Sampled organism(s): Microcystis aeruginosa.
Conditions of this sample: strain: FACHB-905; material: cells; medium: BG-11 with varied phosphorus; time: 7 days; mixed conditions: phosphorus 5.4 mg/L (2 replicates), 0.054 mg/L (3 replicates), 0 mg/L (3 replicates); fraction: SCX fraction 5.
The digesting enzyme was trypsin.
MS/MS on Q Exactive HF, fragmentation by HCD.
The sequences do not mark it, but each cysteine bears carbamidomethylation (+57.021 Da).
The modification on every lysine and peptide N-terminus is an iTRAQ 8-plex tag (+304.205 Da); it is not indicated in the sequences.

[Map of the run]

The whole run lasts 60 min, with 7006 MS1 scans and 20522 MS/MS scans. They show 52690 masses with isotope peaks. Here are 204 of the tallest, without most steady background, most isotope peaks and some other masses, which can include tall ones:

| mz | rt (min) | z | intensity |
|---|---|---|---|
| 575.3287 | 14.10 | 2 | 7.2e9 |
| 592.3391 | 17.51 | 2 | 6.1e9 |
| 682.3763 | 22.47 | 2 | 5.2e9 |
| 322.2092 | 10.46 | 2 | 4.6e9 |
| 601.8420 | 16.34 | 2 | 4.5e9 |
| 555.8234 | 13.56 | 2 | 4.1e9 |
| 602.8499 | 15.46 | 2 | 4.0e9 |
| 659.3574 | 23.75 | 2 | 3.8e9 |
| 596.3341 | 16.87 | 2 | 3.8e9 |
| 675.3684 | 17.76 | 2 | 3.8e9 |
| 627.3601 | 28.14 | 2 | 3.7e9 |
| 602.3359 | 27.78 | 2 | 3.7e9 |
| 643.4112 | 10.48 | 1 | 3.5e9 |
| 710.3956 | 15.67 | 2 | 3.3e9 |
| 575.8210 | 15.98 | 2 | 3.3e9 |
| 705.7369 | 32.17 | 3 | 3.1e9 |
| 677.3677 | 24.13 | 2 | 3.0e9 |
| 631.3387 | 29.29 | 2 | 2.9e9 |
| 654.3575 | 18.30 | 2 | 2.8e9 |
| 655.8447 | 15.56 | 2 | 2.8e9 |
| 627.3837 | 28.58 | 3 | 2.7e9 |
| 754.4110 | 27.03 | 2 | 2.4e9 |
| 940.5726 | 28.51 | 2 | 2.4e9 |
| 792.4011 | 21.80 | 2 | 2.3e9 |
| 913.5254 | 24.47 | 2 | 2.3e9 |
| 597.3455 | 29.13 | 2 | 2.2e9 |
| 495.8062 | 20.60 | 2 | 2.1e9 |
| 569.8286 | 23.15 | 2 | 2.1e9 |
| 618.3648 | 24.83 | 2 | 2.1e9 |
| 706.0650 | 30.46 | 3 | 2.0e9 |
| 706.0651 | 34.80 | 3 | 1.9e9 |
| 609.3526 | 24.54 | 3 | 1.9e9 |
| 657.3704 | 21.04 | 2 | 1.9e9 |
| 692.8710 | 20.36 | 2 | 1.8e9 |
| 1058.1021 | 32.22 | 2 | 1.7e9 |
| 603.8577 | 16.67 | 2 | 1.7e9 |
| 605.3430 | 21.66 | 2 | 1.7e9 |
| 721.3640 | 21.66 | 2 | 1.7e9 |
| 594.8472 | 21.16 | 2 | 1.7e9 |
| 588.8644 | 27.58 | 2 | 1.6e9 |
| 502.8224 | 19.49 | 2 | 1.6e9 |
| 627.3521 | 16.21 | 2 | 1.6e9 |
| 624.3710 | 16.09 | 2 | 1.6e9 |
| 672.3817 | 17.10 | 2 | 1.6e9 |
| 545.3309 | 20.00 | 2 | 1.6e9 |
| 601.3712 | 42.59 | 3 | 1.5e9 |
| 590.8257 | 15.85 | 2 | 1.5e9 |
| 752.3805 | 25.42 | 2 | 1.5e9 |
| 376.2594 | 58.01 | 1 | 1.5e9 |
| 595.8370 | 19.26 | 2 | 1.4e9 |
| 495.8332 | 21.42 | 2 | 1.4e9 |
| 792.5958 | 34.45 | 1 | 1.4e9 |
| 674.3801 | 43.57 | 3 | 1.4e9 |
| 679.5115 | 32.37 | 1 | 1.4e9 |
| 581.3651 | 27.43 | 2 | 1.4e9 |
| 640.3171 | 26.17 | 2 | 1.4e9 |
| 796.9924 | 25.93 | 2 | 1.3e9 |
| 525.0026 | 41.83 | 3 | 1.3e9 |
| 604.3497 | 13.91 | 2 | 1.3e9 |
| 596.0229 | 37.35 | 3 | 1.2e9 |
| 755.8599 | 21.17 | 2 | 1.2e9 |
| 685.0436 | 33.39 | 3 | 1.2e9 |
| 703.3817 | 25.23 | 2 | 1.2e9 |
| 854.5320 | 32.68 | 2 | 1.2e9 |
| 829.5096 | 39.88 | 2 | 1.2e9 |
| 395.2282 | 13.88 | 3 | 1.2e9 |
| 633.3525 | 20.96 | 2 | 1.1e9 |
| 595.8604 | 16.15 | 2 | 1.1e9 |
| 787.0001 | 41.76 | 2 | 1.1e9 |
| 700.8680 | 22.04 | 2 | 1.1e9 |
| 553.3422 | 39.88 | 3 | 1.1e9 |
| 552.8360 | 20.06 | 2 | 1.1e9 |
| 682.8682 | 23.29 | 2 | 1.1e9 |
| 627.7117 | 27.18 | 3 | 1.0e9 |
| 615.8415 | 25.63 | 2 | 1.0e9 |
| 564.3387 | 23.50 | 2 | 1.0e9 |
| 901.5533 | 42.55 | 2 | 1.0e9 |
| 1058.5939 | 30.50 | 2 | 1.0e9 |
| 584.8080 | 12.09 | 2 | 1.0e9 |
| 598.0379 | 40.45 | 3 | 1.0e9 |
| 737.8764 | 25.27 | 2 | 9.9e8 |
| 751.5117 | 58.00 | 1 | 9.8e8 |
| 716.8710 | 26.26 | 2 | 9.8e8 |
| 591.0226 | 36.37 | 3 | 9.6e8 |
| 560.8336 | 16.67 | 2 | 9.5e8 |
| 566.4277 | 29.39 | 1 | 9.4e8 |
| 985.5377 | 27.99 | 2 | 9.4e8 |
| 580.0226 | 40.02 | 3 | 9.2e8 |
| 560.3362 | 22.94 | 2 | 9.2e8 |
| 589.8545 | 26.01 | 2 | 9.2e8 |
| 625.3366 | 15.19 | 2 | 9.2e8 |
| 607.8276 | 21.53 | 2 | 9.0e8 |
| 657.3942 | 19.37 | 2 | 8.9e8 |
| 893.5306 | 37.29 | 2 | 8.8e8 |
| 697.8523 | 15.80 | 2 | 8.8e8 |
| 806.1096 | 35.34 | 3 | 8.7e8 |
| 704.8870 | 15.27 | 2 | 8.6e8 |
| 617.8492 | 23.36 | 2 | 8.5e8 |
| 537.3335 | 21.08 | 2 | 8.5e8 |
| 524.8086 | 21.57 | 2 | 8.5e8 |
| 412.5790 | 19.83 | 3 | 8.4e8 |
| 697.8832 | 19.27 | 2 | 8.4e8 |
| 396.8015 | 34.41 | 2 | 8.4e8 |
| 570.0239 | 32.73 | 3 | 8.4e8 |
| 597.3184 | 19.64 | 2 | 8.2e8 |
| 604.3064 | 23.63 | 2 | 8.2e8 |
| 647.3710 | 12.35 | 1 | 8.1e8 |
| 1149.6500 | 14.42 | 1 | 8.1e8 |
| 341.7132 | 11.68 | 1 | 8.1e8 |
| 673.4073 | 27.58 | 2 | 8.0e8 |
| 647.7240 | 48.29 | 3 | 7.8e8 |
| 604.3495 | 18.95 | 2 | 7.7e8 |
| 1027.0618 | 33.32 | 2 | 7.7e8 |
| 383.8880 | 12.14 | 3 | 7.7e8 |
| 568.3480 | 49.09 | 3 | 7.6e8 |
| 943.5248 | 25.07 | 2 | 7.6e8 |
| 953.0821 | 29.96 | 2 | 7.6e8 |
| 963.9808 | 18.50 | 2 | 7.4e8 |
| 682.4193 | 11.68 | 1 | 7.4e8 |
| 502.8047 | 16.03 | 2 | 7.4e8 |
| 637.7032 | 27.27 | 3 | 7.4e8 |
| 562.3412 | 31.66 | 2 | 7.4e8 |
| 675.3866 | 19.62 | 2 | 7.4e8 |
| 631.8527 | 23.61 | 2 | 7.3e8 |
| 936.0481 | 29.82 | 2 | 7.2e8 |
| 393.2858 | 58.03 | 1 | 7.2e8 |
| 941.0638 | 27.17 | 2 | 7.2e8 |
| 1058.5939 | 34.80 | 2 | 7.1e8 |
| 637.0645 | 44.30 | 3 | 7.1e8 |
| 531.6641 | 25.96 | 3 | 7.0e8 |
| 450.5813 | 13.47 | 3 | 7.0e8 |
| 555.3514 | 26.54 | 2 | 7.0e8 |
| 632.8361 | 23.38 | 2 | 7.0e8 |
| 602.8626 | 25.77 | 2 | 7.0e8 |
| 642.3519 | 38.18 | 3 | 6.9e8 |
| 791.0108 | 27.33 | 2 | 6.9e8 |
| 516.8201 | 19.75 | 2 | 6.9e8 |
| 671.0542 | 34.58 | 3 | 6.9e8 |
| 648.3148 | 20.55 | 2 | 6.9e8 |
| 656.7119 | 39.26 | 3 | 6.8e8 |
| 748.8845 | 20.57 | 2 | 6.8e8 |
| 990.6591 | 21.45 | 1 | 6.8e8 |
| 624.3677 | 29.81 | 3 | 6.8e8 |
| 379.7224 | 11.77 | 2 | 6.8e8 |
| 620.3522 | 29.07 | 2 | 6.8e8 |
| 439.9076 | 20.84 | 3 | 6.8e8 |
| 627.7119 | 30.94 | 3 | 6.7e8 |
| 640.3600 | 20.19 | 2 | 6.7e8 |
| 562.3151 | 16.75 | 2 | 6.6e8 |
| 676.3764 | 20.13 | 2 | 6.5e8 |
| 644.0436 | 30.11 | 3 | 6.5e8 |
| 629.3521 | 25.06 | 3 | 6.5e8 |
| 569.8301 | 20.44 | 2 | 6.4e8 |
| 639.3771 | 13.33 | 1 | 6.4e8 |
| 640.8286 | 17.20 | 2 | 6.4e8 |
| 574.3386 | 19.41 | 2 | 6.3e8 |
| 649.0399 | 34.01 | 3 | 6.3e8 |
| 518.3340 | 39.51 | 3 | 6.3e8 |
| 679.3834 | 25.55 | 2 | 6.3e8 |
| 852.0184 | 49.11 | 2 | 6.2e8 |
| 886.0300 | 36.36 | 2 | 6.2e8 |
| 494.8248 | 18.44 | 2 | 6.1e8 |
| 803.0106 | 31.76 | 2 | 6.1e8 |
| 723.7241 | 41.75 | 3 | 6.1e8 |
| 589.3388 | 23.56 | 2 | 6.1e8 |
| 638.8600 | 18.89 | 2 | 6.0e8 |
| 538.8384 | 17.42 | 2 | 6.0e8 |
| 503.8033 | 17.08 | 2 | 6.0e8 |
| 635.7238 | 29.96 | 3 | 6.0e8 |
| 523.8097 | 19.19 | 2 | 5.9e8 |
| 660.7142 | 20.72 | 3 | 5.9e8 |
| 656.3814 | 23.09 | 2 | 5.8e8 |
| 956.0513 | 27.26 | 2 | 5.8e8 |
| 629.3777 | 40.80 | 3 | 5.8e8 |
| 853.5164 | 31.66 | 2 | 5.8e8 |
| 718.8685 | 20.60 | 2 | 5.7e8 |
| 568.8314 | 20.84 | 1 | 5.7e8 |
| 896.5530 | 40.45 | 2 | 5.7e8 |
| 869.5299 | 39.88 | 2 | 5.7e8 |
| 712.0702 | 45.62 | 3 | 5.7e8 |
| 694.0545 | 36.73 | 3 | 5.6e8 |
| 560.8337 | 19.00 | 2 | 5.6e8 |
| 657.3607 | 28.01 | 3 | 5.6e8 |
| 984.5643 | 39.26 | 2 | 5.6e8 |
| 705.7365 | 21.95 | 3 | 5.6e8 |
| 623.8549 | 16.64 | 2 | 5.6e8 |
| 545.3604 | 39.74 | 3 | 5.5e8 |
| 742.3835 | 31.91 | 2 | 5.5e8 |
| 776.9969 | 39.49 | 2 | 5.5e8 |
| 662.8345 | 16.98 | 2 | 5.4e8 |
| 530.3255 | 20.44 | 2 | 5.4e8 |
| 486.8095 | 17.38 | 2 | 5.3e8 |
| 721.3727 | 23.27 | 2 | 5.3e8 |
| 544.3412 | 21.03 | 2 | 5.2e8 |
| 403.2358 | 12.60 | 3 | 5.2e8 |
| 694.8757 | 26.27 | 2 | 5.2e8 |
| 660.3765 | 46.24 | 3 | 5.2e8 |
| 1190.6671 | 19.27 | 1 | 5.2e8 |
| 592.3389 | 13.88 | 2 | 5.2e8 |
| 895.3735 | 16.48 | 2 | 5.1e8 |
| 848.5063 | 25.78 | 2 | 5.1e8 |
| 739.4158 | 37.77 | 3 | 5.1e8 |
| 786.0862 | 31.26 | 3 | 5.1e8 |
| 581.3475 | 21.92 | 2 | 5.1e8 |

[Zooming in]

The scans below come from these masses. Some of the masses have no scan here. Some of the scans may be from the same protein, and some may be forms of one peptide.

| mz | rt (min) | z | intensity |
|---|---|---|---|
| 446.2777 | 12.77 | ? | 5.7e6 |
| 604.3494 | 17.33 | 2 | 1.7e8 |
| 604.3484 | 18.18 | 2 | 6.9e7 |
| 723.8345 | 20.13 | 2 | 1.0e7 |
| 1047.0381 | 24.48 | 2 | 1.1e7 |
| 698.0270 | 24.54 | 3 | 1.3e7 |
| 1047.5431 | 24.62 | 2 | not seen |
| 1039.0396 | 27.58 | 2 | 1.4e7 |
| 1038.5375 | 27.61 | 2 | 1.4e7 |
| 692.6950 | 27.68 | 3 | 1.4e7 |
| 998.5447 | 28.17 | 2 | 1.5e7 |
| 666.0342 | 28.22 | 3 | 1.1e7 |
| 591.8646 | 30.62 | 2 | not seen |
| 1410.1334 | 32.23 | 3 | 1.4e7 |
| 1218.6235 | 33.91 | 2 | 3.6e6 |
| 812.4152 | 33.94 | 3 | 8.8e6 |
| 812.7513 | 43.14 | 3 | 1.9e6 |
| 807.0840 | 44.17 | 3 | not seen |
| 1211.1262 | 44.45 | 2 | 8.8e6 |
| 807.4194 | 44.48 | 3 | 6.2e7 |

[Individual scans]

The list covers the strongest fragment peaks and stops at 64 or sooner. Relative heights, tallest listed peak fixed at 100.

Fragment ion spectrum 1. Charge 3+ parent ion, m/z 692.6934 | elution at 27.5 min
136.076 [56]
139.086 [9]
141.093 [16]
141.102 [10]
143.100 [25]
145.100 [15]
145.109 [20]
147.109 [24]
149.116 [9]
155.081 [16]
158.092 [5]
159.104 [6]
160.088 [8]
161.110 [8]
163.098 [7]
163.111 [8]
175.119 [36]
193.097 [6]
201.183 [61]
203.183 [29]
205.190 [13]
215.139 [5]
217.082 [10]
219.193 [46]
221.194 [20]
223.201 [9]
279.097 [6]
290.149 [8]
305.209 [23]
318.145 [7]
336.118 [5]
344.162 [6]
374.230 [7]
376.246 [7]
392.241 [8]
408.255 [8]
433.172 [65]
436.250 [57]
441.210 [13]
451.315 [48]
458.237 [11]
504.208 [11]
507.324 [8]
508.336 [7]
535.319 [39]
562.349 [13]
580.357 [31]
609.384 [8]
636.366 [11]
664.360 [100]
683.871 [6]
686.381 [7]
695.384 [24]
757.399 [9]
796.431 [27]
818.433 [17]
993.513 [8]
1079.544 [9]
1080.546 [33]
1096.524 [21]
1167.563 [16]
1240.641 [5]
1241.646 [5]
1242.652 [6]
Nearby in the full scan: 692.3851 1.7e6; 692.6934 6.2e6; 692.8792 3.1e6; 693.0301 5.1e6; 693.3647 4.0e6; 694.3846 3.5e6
Peaks accounted for:
  136.076 immonium Y
  155.081 int(PG)
  215.139 int(LT)
  217.082 int(TD)
  279.097 int(YD)
  305.209 tag ion
  318.145 int(PGY)
  336.118 int(GYD)
  408.255 a1
  433.172 int(PGYD)
  436.250 b1
  451.315 y1
  504.208 int(PGYDA)
  507.324 a2
  535.319 b2
  562.349 y2-H2O
  580.357 y2
  636.366 a3
  664.360 b3
  695.384 y3
  796.431 y4
  818.433 b5
  1096.524 b7
  1167.563 b8
Best candidate: MVEPGYDALTDEK (near certain)
From: Isocitrate dehydrogenase [NADP] (icd, B0JL76)

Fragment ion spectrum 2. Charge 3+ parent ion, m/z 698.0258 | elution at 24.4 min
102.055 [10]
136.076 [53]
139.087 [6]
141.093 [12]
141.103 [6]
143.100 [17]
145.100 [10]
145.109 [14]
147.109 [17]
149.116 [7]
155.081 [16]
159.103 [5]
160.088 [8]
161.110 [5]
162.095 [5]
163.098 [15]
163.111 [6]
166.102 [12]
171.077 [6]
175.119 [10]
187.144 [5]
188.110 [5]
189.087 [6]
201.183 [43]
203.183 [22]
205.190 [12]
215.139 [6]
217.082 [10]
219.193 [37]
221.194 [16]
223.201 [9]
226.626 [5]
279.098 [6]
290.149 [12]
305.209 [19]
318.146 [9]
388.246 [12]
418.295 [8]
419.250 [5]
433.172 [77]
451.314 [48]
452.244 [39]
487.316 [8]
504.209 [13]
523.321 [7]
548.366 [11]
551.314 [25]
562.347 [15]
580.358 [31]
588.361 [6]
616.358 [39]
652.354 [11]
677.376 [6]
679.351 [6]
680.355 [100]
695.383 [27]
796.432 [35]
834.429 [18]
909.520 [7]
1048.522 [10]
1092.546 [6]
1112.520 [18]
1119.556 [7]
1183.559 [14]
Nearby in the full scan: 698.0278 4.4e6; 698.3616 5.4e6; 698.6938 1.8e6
Compared with scan 1, this peptide measures about 16.00 Da heavier. Recurring here: that scan's y1, y2, y3 and y4. Moved by the same mass: that scan's b1 to 452.244, b2 to 551.314, b3 to 680.355, b5 to 834.429, b7 to 1112.520.
Peaks accounted for:
  102.055 immonium E
  136.076 immonium Y
  155.081 int(PG)
  187.144 int(LT-CO)
  189.087 int(TD-CO)
  215.139 int(LT)
  217.082 int(TD)
  279.098 int(YD)
  305.209 tag ion
  318.146 int(PGY)
  433.172 int(PGYD)
  451.314 y1
  452.244 b1
  487.316 b2-CH4SO
  504.209 int(PGYDA)
  523.321 a2
  551.314 b2
  562.347 y2-H2O
  580.358 y2
  616.358 b3-CH4SO
  652.354 a3
  677.376 y3-H2O
  680.355 b3
  695.383 y3
  796.432 y4
  834.429 b5
  909.520 y5
  1048.522 b7-CH4SO
  1112.520 b7
  1119.556 b8-CH4SO
  1183.559 b8
Best candidate: M(+15.99)VEPGYDALTDEK (near certain)
From: Isocitrate dehydrogenase [NADP] (icd, B0JL76)

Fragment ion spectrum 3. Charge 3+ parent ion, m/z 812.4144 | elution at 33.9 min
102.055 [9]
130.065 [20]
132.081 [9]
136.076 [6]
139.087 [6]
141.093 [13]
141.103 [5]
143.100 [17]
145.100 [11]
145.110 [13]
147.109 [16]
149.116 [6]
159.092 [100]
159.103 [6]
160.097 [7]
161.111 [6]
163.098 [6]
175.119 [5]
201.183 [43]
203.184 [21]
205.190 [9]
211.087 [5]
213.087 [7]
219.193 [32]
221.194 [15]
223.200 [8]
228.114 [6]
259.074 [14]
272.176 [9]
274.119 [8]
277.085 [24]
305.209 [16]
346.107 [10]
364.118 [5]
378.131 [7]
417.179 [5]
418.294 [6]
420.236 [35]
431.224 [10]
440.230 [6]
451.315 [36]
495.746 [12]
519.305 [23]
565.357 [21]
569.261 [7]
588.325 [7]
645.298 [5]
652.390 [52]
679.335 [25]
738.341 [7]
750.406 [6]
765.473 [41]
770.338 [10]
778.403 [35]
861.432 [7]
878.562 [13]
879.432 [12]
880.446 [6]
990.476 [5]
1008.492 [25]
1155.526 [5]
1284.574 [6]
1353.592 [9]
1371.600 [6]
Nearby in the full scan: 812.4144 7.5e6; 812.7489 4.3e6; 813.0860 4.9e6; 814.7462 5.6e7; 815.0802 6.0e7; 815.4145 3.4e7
Peaks accounted for:
  102.055 immonium E
  159.092 immonium W
  160.097 immonium W isotope
  259.074 int(EM(+15.99)-H2O)
  274.119 int(SW)
  277.085 int(EM(+15.99))
  305.209 tag ion
  346.107 int(M(+15.99)ES-H2O)
  364.118 int(M(+15.99)ES)
  378.131 int(TEM(+15.99))
  420.236 b1
  451.315 y1
  519.305 b2
  565.357 y2
  652.390 y3
  679.335 b3
  750.406 a4
  765.473 y4
  778.403 b4
  861.432 b5-H2O
  878.562 y5
  990.476 b6-H2O
  1008.492 b6
  1155.526 b7
  1284.574 b8
  1353.592 b9-H2O
  1371.600 b9
Best candidate: DVCVTEM(+15.99)ESWILSNK (near certain)
From: Isocitrate dehydrogenase [NADP] (icd, B0JL76)

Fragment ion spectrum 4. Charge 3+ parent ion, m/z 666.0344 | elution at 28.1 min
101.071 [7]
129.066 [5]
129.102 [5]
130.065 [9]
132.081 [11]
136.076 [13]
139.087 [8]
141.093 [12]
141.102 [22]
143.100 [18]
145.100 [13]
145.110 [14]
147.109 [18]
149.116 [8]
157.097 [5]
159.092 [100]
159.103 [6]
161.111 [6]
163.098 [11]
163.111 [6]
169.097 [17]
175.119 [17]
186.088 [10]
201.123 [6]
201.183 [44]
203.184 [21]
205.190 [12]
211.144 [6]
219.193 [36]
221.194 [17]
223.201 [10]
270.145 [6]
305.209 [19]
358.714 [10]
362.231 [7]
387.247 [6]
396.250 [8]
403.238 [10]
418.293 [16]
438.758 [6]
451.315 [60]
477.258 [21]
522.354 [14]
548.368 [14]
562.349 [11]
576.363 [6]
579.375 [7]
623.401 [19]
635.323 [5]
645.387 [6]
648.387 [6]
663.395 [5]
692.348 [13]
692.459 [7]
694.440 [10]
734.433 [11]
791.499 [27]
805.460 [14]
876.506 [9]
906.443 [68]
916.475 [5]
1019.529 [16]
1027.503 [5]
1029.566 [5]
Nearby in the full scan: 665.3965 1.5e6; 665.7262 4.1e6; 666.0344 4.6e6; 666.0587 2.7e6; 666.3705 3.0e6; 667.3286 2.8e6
Peaks accounted for:
  159.092 immonium W
  270.145 int(PAT)
  305.209 tag ion
  362.231 b1
  387.247 y5-H2O++
  396.250 y5++
  451.315 y1
  477.258 b2
  522.354 y2
  623.401 y3
  635.323 b4
  692.348 b5
  694.440 y4
  791.499 y5
  906.443 b7
  1019.529 b8
Best candidate: GDGTGVDIWPATAK (near certain)
From: Isocitrate dehydrogenase [NADP] (icd, B0JL76)
Further peaks fit a co-eluting peptide: TGLSAAAGQELLQK/3 at m/z 665.73, with b3 576.363, y2 579.375, b4 663.395, y3 692.459, b5 734.433, b7 876.506

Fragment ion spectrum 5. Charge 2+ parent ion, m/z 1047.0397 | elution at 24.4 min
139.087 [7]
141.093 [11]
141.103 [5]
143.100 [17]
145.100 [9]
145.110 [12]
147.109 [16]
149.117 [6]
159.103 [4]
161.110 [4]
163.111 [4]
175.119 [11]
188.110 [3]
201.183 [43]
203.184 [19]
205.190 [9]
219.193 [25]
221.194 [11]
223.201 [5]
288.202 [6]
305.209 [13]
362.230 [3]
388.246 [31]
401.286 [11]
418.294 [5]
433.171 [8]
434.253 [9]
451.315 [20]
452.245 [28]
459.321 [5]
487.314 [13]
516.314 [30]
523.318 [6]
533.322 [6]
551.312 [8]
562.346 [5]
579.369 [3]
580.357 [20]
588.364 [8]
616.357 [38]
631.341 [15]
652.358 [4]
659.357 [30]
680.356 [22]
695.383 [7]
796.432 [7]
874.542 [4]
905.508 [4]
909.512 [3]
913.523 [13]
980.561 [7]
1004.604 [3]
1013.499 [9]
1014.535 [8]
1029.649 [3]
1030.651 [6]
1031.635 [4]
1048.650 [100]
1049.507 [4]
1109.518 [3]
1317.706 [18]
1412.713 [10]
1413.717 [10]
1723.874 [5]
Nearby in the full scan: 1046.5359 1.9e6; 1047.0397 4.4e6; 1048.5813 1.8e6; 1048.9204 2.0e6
Peaks accounted for:
  305.209 tag ion
  451.315 y1
  452.245 b1
  487.314 b2-CH4SO
  523.318 a2
  551.312 b2
  562.346 y2-H2O
  580.357 y2
  616.357 b3-CH4SO
  652.358 a3
  680.356 b3
  695.383 y3
  796.432 y4
  909.512 y5
  1014.535 p-CH4SO++
  1412.713 y10
  1413.717 y10 isotope
Best candidate: M(+15.99)VEPGYDALTDEK selected as M+1 (near certain)
From: Isocitrate dehydrogenase [NADP] (icd, B0JL76)

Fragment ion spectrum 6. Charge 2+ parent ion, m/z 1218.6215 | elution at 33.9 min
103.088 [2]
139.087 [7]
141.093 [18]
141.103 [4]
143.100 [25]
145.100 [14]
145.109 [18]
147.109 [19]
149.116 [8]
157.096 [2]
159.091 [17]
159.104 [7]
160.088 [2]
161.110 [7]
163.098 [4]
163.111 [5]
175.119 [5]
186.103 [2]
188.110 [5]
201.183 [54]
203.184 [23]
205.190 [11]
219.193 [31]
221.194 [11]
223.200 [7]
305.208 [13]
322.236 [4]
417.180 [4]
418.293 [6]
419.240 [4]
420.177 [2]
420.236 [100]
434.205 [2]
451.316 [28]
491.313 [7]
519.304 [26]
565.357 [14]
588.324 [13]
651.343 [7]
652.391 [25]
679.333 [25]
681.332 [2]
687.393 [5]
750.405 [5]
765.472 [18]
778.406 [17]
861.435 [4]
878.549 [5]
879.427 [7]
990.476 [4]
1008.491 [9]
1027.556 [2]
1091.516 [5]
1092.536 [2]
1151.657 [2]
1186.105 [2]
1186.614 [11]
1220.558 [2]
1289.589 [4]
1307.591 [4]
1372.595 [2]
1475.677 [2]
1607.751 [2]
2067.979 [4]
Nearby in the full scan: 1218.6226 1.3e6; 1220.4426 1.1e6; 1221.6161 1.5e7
Peaks accounted for:
  159.091 immonium W
  305.208 tag ion
  420.236 b1
  451.316 y1
  491.313 a2
  519.304 b2
  565.357 y2
  651.343 a3
  652.391 y3
  679.333 b3
  750.405 a4
  765.472 y4
  778.406 b4
  861.435 b5-H2O
  878.549 y5
  990.476 b6-H2O
  1008.491 b6
  1151.657 y7
  1307.591 b9-CH4SO
Best candidate: DVCVTEM(+15.99)ESWILSNK selected as M+1 (near certain)
From: Isocitrate dehydrogenase [NADP] (icd, B0JL76)

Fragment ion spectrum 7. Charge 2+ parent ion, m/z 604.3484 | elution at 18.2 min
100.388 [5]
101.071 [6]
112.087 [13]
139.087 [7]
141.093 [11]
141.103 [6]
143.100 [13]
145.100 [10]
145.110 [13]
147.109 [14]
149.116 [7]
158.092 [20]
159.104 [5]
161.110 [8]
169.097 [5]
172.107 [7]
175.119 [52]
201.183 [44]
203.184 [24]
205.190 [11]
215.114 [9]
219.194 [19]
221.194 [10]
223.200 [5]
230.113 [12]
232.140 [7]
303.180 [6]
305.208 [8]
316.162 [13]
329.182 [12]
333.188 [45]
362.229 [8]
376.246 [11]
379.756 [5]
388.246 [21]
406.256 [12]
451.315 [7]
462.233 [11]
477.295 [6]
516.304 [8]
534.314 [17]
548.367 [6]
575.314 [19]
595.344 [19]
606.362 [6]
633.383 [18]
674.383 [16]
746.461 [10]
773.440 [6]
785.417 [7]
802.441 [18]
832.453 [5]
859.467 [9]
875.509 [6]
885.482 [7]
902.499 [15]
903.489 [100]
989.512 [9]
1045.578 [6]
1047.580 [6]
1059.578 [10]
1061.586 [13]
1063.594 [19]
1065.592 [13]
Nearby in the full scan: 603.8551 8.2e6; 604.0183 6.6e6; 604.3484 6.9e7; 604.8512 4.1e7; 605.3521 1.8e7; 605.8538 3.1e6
Peaks accounted for:
  101.071 immonium Q
  112.087 immonium R-NH3
  158.092 y1-NH3
  175.119 y1
  215.114 y2-NH3
  232.140 y2
  316.162 y3-NH3
  329.182 y6-NH3++
  333.188 y3
  406.256 b1
  462.233 y4
  516.304 b2-H2O
  534.314 b2
  575.314 y5
  595.344 p-H2O++
  633.383 b3
  674.383 y6
  746.461 b4
  785.417 y7-NH3
  802.441 y7
  875.509 b5
Best candidate: TQVIETGR (near certain)
From: Uncharacterized protein (MAE_11220, B0JSQ0)

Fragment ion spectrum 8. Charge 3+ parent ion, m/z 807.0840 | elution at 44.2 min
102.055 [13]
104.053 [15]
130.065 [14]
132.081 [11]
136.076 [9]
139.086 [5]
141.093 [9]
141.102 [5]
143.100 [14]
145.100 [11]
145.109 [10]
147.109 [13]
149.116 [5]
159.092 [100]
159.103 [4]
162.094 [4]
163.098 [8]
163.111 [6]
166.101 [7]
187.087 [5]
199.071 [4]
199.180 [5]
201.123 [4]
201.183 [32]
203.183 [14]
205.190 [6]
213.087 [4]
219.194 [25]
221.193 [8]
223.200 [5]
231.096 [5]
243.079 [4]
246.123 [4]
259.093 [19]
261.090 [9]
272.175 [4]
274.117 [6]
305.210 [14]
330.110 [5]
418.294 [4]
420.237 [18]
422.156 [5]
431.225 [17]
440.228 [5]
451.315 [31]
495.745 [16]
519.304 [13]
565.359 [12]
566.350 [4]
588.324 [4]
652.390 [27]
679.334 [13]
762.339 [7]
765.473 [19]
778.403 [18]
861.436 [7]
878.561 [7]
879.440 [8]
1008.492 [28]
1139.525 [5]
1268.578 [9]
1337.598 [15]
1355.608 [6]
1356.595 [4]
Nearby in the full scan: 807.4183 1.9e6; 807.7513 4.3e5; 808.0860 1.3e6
Relative to scan 3, the neutral mass is about 15.99 Da lighter. Shared peaks include scan 3's b3, b4, b6, y1, y2, y3, y4 and y5. Moved by the same mass: that scan's b7 to 1139.525, b8 to 1268.578, b9 to 1355.608.
Peaks accounted for:
  102.055 immonium E
  104.053 immonium M
  159.092 immonium W
  201.123 int(VT)
  213.087 int(TE-H2O)
  231.096 int(TE)
  243.079 int(EM-H2O)
  246.123 int(SW-CO)
  261.090 int(EM)
  274.117 int(SW)
  305.210 tag ion
  420.237 b1
  451.315 y1
  519.304 b2
  565.359 y2
  652.390 y3
  679.334 b3
  765.473 y4
  778.403 b4
  861.436 b5-H2O
  878.561 y5
  1008.492 b6
  1139.525 b7
  1268.578 b8
  1337.598 b9-H2O
  1355.608 b9
Best candidate: DVCVTEMESWILSNK (near certain)
From: Isocitrate dehydrogenase [NADP] (icd, B0JL76)

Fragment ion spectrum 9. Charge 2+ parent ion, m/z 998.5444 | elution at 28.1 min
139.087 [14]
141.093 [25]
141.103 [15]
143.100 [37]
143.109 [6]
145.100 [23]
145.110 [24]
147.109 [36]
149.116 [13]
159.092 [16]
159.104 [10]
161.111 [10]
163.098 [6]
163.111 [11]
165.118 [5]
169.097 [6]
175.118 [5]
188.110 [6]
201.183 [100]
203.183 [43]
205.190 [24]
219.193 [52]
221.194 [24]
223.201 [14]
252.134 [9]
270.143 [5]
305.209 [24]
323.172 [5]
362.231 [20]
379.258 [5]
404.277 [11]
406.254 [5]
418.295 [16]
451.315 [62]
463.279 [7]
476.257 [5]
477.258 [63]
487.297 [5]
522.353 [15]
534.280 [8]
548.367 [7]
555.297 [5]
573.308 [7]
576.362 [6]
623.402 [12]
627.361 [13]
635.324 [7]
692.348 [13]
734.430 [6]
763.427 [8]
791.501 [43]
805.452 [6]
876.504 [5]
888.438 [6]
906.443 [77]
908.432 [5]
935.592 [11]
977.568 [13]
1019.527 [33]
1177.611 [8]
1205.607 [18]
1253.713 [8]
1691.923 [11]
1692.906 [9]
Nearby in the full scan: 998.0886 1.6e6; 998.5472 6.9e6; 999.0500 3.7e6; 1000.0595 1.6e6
The same neutral mass as scan 4, at another charge and at about the same time. Recurring here: scan 4's b2, b4, b5, b7, b8, y1, y2 and y3.
Peaks accounted for:
  159.092 immonium W
  252.134 int(PAT-H2O)
  270.143 int(PAT)
  305.209 tag ion
  362.231 b1
  451.315 y1
  477.258 b2
  522.353 y2
  534.280 b3
  623.402 y3
  635.324 b4
  692.348 b5
  888.438 b7-H2O
  906.443 b7
  977.568 y6
  1019.527 b8
  1177.611 a9
  1205.607 b9
Best candidate: GDGTGVDIWPATAK (near certain)
From: Isocitrate dehydrogenase [NADP] (icd, B0JL76)

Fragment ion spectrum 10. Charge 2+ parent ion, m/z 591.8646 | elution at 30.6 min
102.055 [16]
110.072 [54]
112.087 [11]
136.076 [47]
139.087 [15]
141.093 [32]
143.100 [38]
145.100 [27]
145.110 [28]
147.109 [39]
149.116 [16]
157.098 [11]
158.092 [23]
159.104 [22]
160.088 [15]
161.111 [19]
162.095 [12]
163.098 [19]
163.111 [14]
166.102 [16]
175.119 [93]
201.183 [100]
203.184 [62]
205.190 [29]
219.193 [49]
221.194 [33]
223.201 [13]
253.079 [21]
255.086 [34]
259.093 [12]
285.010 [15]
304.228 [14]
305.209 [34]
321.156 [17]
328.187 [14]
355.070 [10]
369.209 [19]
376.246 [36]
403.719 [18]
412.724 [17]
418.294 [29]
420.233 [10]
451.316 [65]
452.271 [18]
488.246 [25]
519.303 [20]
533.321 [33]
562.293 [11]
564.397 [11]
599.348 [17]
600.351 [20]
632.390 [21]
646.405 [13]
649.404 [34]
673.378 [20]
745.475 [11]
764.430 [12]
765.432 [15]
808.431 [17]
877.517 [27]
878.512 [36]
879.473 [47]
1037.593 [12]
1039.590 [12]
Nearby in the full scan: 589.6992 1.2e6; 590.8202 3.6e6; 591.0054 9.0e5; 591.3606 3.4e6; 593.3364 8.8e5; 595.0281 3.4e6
Peaks accounted for:
  112.087 immonium R-NH3
  136.076 immonium Y
  158.092 y1-NH3
  175.119 y1
  321.156 y2-NH3
  418.294 b1
  533.321 b2
  632.390 b3
  649.404 y5
  745.475 b4
  764.430 y6
  765.432 y6 isotope
Best candidate: LDVIVYR selected as M+1 (very likely)
From: Isocitrate dehydrogenase [NADP] (icd, B0JL76)

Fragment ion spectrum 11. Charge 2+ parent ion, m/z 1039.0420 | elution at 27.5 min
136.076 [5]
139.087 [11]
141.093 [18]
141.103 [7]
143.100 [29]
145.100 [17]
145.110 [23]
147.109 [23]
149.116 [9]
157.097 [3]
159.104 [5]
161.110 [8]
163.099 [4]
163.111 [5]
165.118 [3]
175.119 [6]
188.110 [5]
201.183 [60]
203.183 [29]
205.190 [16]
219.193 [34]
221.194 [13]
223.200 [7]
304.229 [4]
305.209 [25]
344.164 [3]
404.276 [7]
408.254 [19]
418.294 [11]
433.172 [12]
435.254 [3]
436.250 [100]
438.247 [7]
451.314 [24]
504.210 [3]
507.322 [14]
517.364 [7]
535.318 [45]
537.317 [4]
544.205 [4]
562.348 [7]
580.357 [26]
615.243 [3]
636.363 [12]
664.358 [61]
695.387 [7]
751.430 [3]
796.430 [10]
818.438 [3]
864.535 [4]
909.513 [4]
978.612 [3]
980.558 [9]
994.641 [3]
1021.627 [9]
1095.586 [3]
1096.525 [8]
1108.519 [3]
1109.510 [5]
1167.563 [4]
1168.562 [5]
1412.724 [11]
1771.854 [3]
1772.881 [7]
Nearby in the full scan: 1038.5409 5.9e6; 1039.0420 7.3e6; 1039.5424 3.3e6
Peaks accounted for:
  136.076 immonium Y
  305.209 tag ion
  408.254 a1
  433.172 int(PGYD)
  436.250 b1
  451.314 y1
  504.210 int(PGYDA)
  507.322 a2
  535.318 b2
  562.348 y2-H2O
  580.357 y2
  636.363 a3
  664.358 b3
  695.387 y3
  796.430 y4
  818.438 b5
  909.513 y5
  980.558 y6
  1095.586 y7
  1096.525 b7
  1167.563 b8
  1168.562 b8 isotope
  1412.724 y10
Best candidate: MVEPGYDALTDEK selected as M+1 (near certain)
From: Isocitrate dehydrogenase [NADP] (icd, B0JL76)

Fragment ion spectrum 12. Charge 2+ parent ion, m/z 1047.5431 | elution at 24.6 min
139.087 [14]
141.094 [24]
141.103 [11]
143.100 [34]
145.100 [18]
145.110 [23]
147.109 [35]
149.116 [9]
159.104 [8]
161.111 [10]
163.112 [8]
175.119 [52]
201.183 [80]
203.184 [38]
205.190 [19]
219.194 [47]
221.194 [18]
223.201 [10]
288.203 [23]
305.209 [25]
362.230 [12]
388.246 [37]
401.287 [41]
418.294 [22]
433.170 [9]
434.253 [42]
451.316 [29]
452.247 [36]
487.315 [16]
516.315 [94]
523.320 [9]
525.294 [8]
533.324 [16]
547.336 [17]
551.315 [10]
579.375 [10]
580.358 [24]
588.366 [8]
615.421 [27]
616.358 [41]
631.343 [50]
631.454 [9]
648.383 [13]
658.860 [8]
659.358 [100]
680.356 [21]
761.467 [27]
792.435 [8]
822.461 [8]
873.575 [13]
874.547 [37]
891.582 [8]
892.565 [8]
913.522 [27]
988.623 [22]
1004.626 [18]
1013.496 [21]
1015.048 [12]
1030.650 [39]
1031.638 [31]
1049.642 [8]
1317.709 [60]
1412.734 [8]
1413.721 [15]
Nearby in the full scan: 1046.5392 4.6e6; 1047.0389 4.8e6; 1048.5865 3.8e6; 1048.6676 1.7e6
Peaks accounted for:
  305.209 tag ion
  451.316 y1
  452.247 b1
  487.315 b2-CH4SO
  523.320 a2
  551.315 b2
  580.358 y2
  616.358 b3-CH4SO
  680.356 b3
Best candidate: M(+15.99)VEPGYDALTDEK selected as M+2 (toss-up)
From: Isocitrate dehydrogenase [NADP] (icd, B0JL76), if the peptide is right

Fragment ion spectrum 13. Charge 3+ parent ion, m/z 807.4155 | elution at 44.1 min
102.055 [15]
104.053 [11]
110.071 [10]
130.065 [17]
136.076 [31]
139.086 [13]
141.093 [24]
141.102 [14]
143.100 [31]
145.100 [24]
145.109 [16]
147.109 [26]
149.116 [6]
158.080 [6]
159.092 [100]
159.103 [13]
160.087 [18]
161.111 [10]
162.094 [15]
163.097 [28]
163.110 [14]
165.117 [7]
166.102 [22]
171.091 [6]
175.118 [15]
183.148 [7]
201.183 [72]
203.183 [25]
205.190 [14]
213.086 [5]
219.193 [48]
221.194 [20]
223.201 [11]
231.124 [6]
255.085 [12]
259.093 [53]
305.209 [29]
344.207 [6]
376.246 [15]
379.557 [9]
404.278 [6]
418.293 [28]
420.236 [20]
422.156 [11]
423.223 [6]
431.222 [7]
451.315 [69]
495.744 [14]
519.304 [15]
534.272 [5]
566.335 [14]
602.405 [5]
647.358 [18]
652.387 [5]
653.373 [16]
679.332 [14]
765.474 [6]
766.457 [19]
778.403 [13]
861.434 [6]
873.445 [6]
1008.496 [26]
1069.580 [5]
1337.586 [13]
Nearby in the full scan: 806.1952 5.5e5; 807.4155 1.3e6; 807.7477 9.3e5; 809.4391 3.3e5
Relative to scan 8, the neutral mass is about 0.99 Da heavier. Shared peaks include that scan's b1, b2, b3, b4, b6 and y1. Shifted by that mass: that scan's y3 to 653.373, y4 to 766.457.
Peaks accounted for:
  102.055 immonium E
  104.053 immonium M
  159.092 immonium W
  305.209 tag ion
  420.236 b1
  451.315 y1
  519.304 b2
  566.335 y2
  653.373 y3
  679.332 b3
  766.457 y4
  778.403 b4
  861.434 b5-H2O
  1008.496 b6
  1337.586 b9-H2O
Best candidate: DVCVTEMESWILSN(+0.98)K (near certain)
From: Isocitrate dehydrogenase [NADP] (icd, B0JL76)

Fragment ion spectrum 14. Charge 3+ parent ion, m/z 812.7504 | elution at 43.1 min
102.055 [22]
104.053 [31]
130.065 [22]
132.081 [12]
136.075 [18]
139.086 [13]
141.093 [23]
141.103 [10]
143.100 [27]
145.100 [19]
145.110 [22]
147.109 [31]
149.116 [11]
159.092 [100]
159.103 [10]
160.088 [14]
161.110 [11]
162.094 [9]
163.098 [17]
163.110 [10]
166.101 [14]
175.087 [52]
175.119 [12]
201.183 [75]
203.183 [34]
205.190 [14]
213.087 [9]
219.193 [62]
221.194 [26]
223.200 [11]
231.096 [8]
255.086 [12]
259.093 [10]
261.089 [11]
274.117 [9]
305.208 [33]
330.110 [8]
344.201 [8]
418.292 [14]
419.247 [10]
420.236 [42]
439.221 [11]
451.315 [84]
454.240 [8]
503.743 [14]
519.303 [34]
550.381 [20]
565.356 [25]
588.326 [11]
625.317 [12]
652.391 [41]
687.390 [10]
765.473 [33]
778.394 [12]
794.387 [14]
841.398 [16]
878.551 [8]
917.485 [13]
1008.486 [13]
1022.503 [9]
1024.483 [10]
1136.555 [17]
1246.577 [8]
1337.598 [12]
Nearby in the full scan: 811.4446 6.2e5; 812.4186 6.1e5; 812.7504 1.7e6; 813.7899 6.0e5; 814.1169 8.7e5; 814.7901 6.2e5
Peaks accounted for:
  102.055 immonium E
  104.053 immonium M
  159.092 immonium W
  305.208 tag ion
  420.236 b1
  451.315 y1
  519.303 b2
  565.356 y2
  652.391 y3
  765.473 y4
  778.394 b4
  878.551 y5
  1008.486 b6
Best candidate: DVCVTEM(+15.99)ESWILSNK selected as M+1 (very likely)
From: Isocitrate dehydrogenase [NADP] (icd, B0JL76)

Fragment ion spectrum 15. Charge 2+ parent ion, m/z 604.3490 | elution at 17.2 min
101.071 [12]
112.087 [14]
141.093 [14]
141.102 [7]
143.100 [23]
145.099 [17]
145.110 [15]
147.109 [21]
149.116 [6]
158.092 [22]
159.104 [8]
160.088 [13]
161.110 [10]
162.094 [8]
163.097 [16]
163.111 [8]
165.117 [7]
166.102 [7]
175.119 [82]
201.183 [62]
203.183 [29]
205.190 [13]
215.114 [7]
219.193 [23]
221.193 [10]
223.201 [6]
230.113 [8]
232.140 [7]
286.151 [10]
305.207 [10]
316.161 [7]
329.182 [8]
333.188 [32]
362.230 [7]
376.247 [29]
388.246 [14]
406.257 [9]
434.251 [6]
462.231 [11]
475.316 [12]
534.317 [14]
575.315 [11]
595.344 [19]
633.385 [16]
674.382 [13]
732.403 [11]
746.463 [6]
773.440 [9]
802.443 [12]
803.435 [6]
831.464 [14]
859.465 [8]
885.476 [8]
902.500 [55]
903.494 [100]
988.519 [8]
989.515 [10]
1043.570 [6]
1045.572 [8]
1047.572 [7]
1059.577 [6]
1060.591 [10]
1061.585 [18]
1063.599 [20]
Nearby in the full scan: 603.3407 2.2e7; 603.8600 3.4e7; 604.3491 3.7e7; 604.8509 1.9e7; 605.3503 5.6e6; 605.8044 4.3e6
The same precursor as scan 7. Shared peaks include scan 7's b4, y1, y2, y3, y4, y5, y6 and y7.
Peaks accounted for:
  101.071 immonium Q
  112.087 immonium R-NH3
  158.092 y1-NH3
  175.119 y1
  215.114 y2-NH3
  232.140 y2
  316.161 y3-NH3
  329.182 y6-NH3++
  333.188 y3
  406.257 b1
  462.231 y4
  534.317 b2
  575.315 y5
  595.344 p-H2O++
  633.385 b3
  674.382 y6
  746.463 b4
  802.443 y7
Best candidate: TQVIETGR (near certain)
From: Uncharacterized protein (MAE_11220, B0JSQ0)

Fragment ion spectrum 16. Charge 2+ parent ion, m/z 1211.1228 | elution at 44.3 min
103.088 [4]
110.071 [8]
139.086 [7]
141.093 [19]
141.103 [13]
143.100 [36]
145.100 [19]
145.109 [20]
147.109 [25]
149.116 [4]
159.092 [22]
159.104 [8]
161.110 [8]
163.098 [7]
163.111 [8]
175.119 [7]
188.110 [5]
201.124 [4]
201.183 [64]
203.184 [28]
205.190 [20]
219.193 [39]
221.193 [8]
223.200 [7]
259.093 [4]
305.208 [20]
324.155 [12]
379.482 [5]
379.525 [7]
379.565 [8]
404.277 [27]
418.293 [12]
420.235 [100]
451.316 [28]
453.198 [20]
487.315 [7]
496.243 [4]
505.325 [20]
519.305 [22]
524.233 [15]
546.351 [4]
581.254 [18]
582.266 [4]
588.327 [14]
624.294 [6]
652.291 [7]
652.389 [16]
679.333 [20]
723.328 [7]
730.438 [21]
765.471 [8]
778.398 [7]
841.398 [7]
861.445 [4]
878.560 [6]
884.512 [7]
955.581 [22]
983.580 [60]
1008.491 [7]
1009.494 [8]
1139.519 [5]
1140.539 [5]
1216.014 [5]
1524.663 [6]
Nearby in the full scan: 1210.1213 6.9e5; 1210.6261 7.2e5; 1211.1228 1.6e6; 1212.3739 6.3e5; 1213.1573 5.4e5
Peaks accounted for:
  159.092 immonium W
  305.208 tag ion
  420.235 b1
  451.316 y1
  519.305 b2
  652.389 y3
  679.333 b3
  765.471 y4
  778.398 b4
  861.445 b5-H2O
  878.560 y5
  1008.491 b6
  1009.494 b6 isotope
  1139.519 b7
Best candidate: DVCVTEMESWILSNK selected as M+2 (near certain)
From: Isocitrate dehydrogenase [NADP] (icd, B0JL76)

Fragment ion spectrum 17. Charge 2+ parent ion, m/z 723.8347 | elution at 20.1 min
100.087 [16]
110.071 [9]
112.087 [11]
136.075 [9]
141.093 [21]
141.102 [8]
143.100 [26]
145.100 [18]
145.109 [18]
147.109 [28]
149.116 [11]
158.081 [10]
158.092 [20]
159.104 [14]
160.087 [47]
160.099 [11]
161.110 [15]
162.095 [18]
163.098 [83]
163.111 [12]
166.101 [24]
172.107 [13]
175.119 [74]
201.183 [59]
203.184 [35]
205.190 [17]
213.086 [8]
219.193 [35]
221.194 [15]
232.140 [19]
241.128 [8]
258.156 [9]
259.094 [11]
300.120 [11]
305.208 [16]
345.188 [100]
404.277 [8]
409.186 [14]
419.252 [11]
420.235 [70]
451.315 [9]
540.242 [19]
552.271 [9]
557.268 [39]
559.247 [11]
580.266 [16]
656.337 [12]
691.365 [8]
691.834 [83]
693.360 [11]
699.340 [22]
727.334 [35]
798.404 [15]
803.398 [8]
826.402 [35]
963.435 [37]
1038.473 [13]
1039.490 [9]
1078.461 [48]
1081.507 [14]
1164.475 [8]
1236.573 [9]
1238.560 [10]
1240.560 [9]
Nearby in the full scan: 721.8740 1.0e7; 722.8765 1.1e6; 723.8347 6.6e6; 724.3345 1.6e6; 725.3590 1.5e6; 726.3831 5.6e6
Peaks accounted for:
  112.087 immonium R-NH3
  158.092 y1-NH3
  175.119 y1
  258.156 y2-CH4SO
  300.120 int(PDS)
  345.188 y3-CH4SO
  409.186 y3
  420.235 b1
  552.271 a2
  557.268 y5-CH4SO
  580.266 b2
  656.337 y6-CH4SO
  691.834 p-CH4SO++
  699.340 a3
  727.334 b3
  798.404 a4
  803.398 y7-CH4SO
  826.402 b4
  963.435 y8-CH4SO
  1038.473 b6
Best candidate: DCFVPDSM(+15.99)R (near certain)
From: Isovaleryl-CoA dehydrogenase (MAE_22970, B0JGB4)

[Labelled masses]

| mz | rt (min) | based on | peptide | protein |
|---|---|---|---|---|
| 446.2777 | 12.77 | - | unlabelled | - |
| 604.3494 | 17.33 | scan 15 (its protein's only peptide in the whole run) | TQVIETGR | Uncharacterized protein (B0JSQ0) (rests on one peptide) |
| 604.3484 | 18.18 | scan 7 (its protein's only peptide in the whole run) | TQVIETGR | Uncharacterized protein (B0JSQ0) (rests on one peptide) |
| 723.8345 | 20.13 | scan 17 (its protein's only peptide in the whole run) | DCFVPDSM(+15.99)R | Isovaleryl-CoA dehydrogenase (B0JGB4) (rests on one peptide) |
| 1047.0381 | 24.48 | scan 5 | M(+15.99)VEPGYDALTDEK selected as M+1 | icd |
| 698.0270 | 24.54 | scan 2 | M(+15.99)VEPGYDALTDEK | icd |
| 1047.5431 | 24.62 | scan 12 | M(+15.99)VEPGYDALTDEK selected as M+2 (only a guess) | icd, if the peptide is right |
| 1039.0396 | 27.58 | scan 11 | MVEPGYDALTDEK selected as M+1 | icd |
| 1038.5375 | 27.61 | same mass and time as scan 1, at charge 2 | MVEPGYDALTDEK | icd |
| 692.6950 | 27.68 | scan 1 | MVEPGYDALTDEK | icd |
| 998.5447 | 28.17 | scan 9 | GDGTGVDIWPATAK | icd |
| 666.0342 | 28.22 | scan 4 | GDGTGVDIWPATAK | icd |
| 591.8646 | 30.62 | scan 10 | LDVIVYR selected as M+1 | icd |
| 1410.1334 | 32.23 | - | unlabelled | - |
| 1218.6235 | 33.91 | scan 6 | DVCVTEM(+15.99)ESWILSNK selected as M+1 | icd |
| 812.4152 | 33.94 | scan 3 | DVCVTEM(+15.99)ESWILSNK | icd |
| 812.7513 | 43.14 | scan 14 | DVCVTEM(+15.99)ESWILSNK selected as M+1 | icd |
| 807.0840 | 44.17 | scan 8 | DVCVTEMESWILSNK | icd |
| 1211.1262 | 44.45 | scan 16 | DVCVTEMESWILSNK selected as M+2 | icd |
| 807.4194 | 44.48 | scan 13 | DVCVTEMESWILSN(+0.98)K | icd |

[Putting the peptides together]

- Scans 1, 2, 3, 4, 5, 6, 8, 9, 10, 11, 13, 14 and 16: 4 peptides of Isocitrate dehydrogenase [NADP] (icd, B0JL76). These scans cover residues 37-50, 150-156, 265-279 and 293-305 of its 478 residues. Scan 12 may belong here too.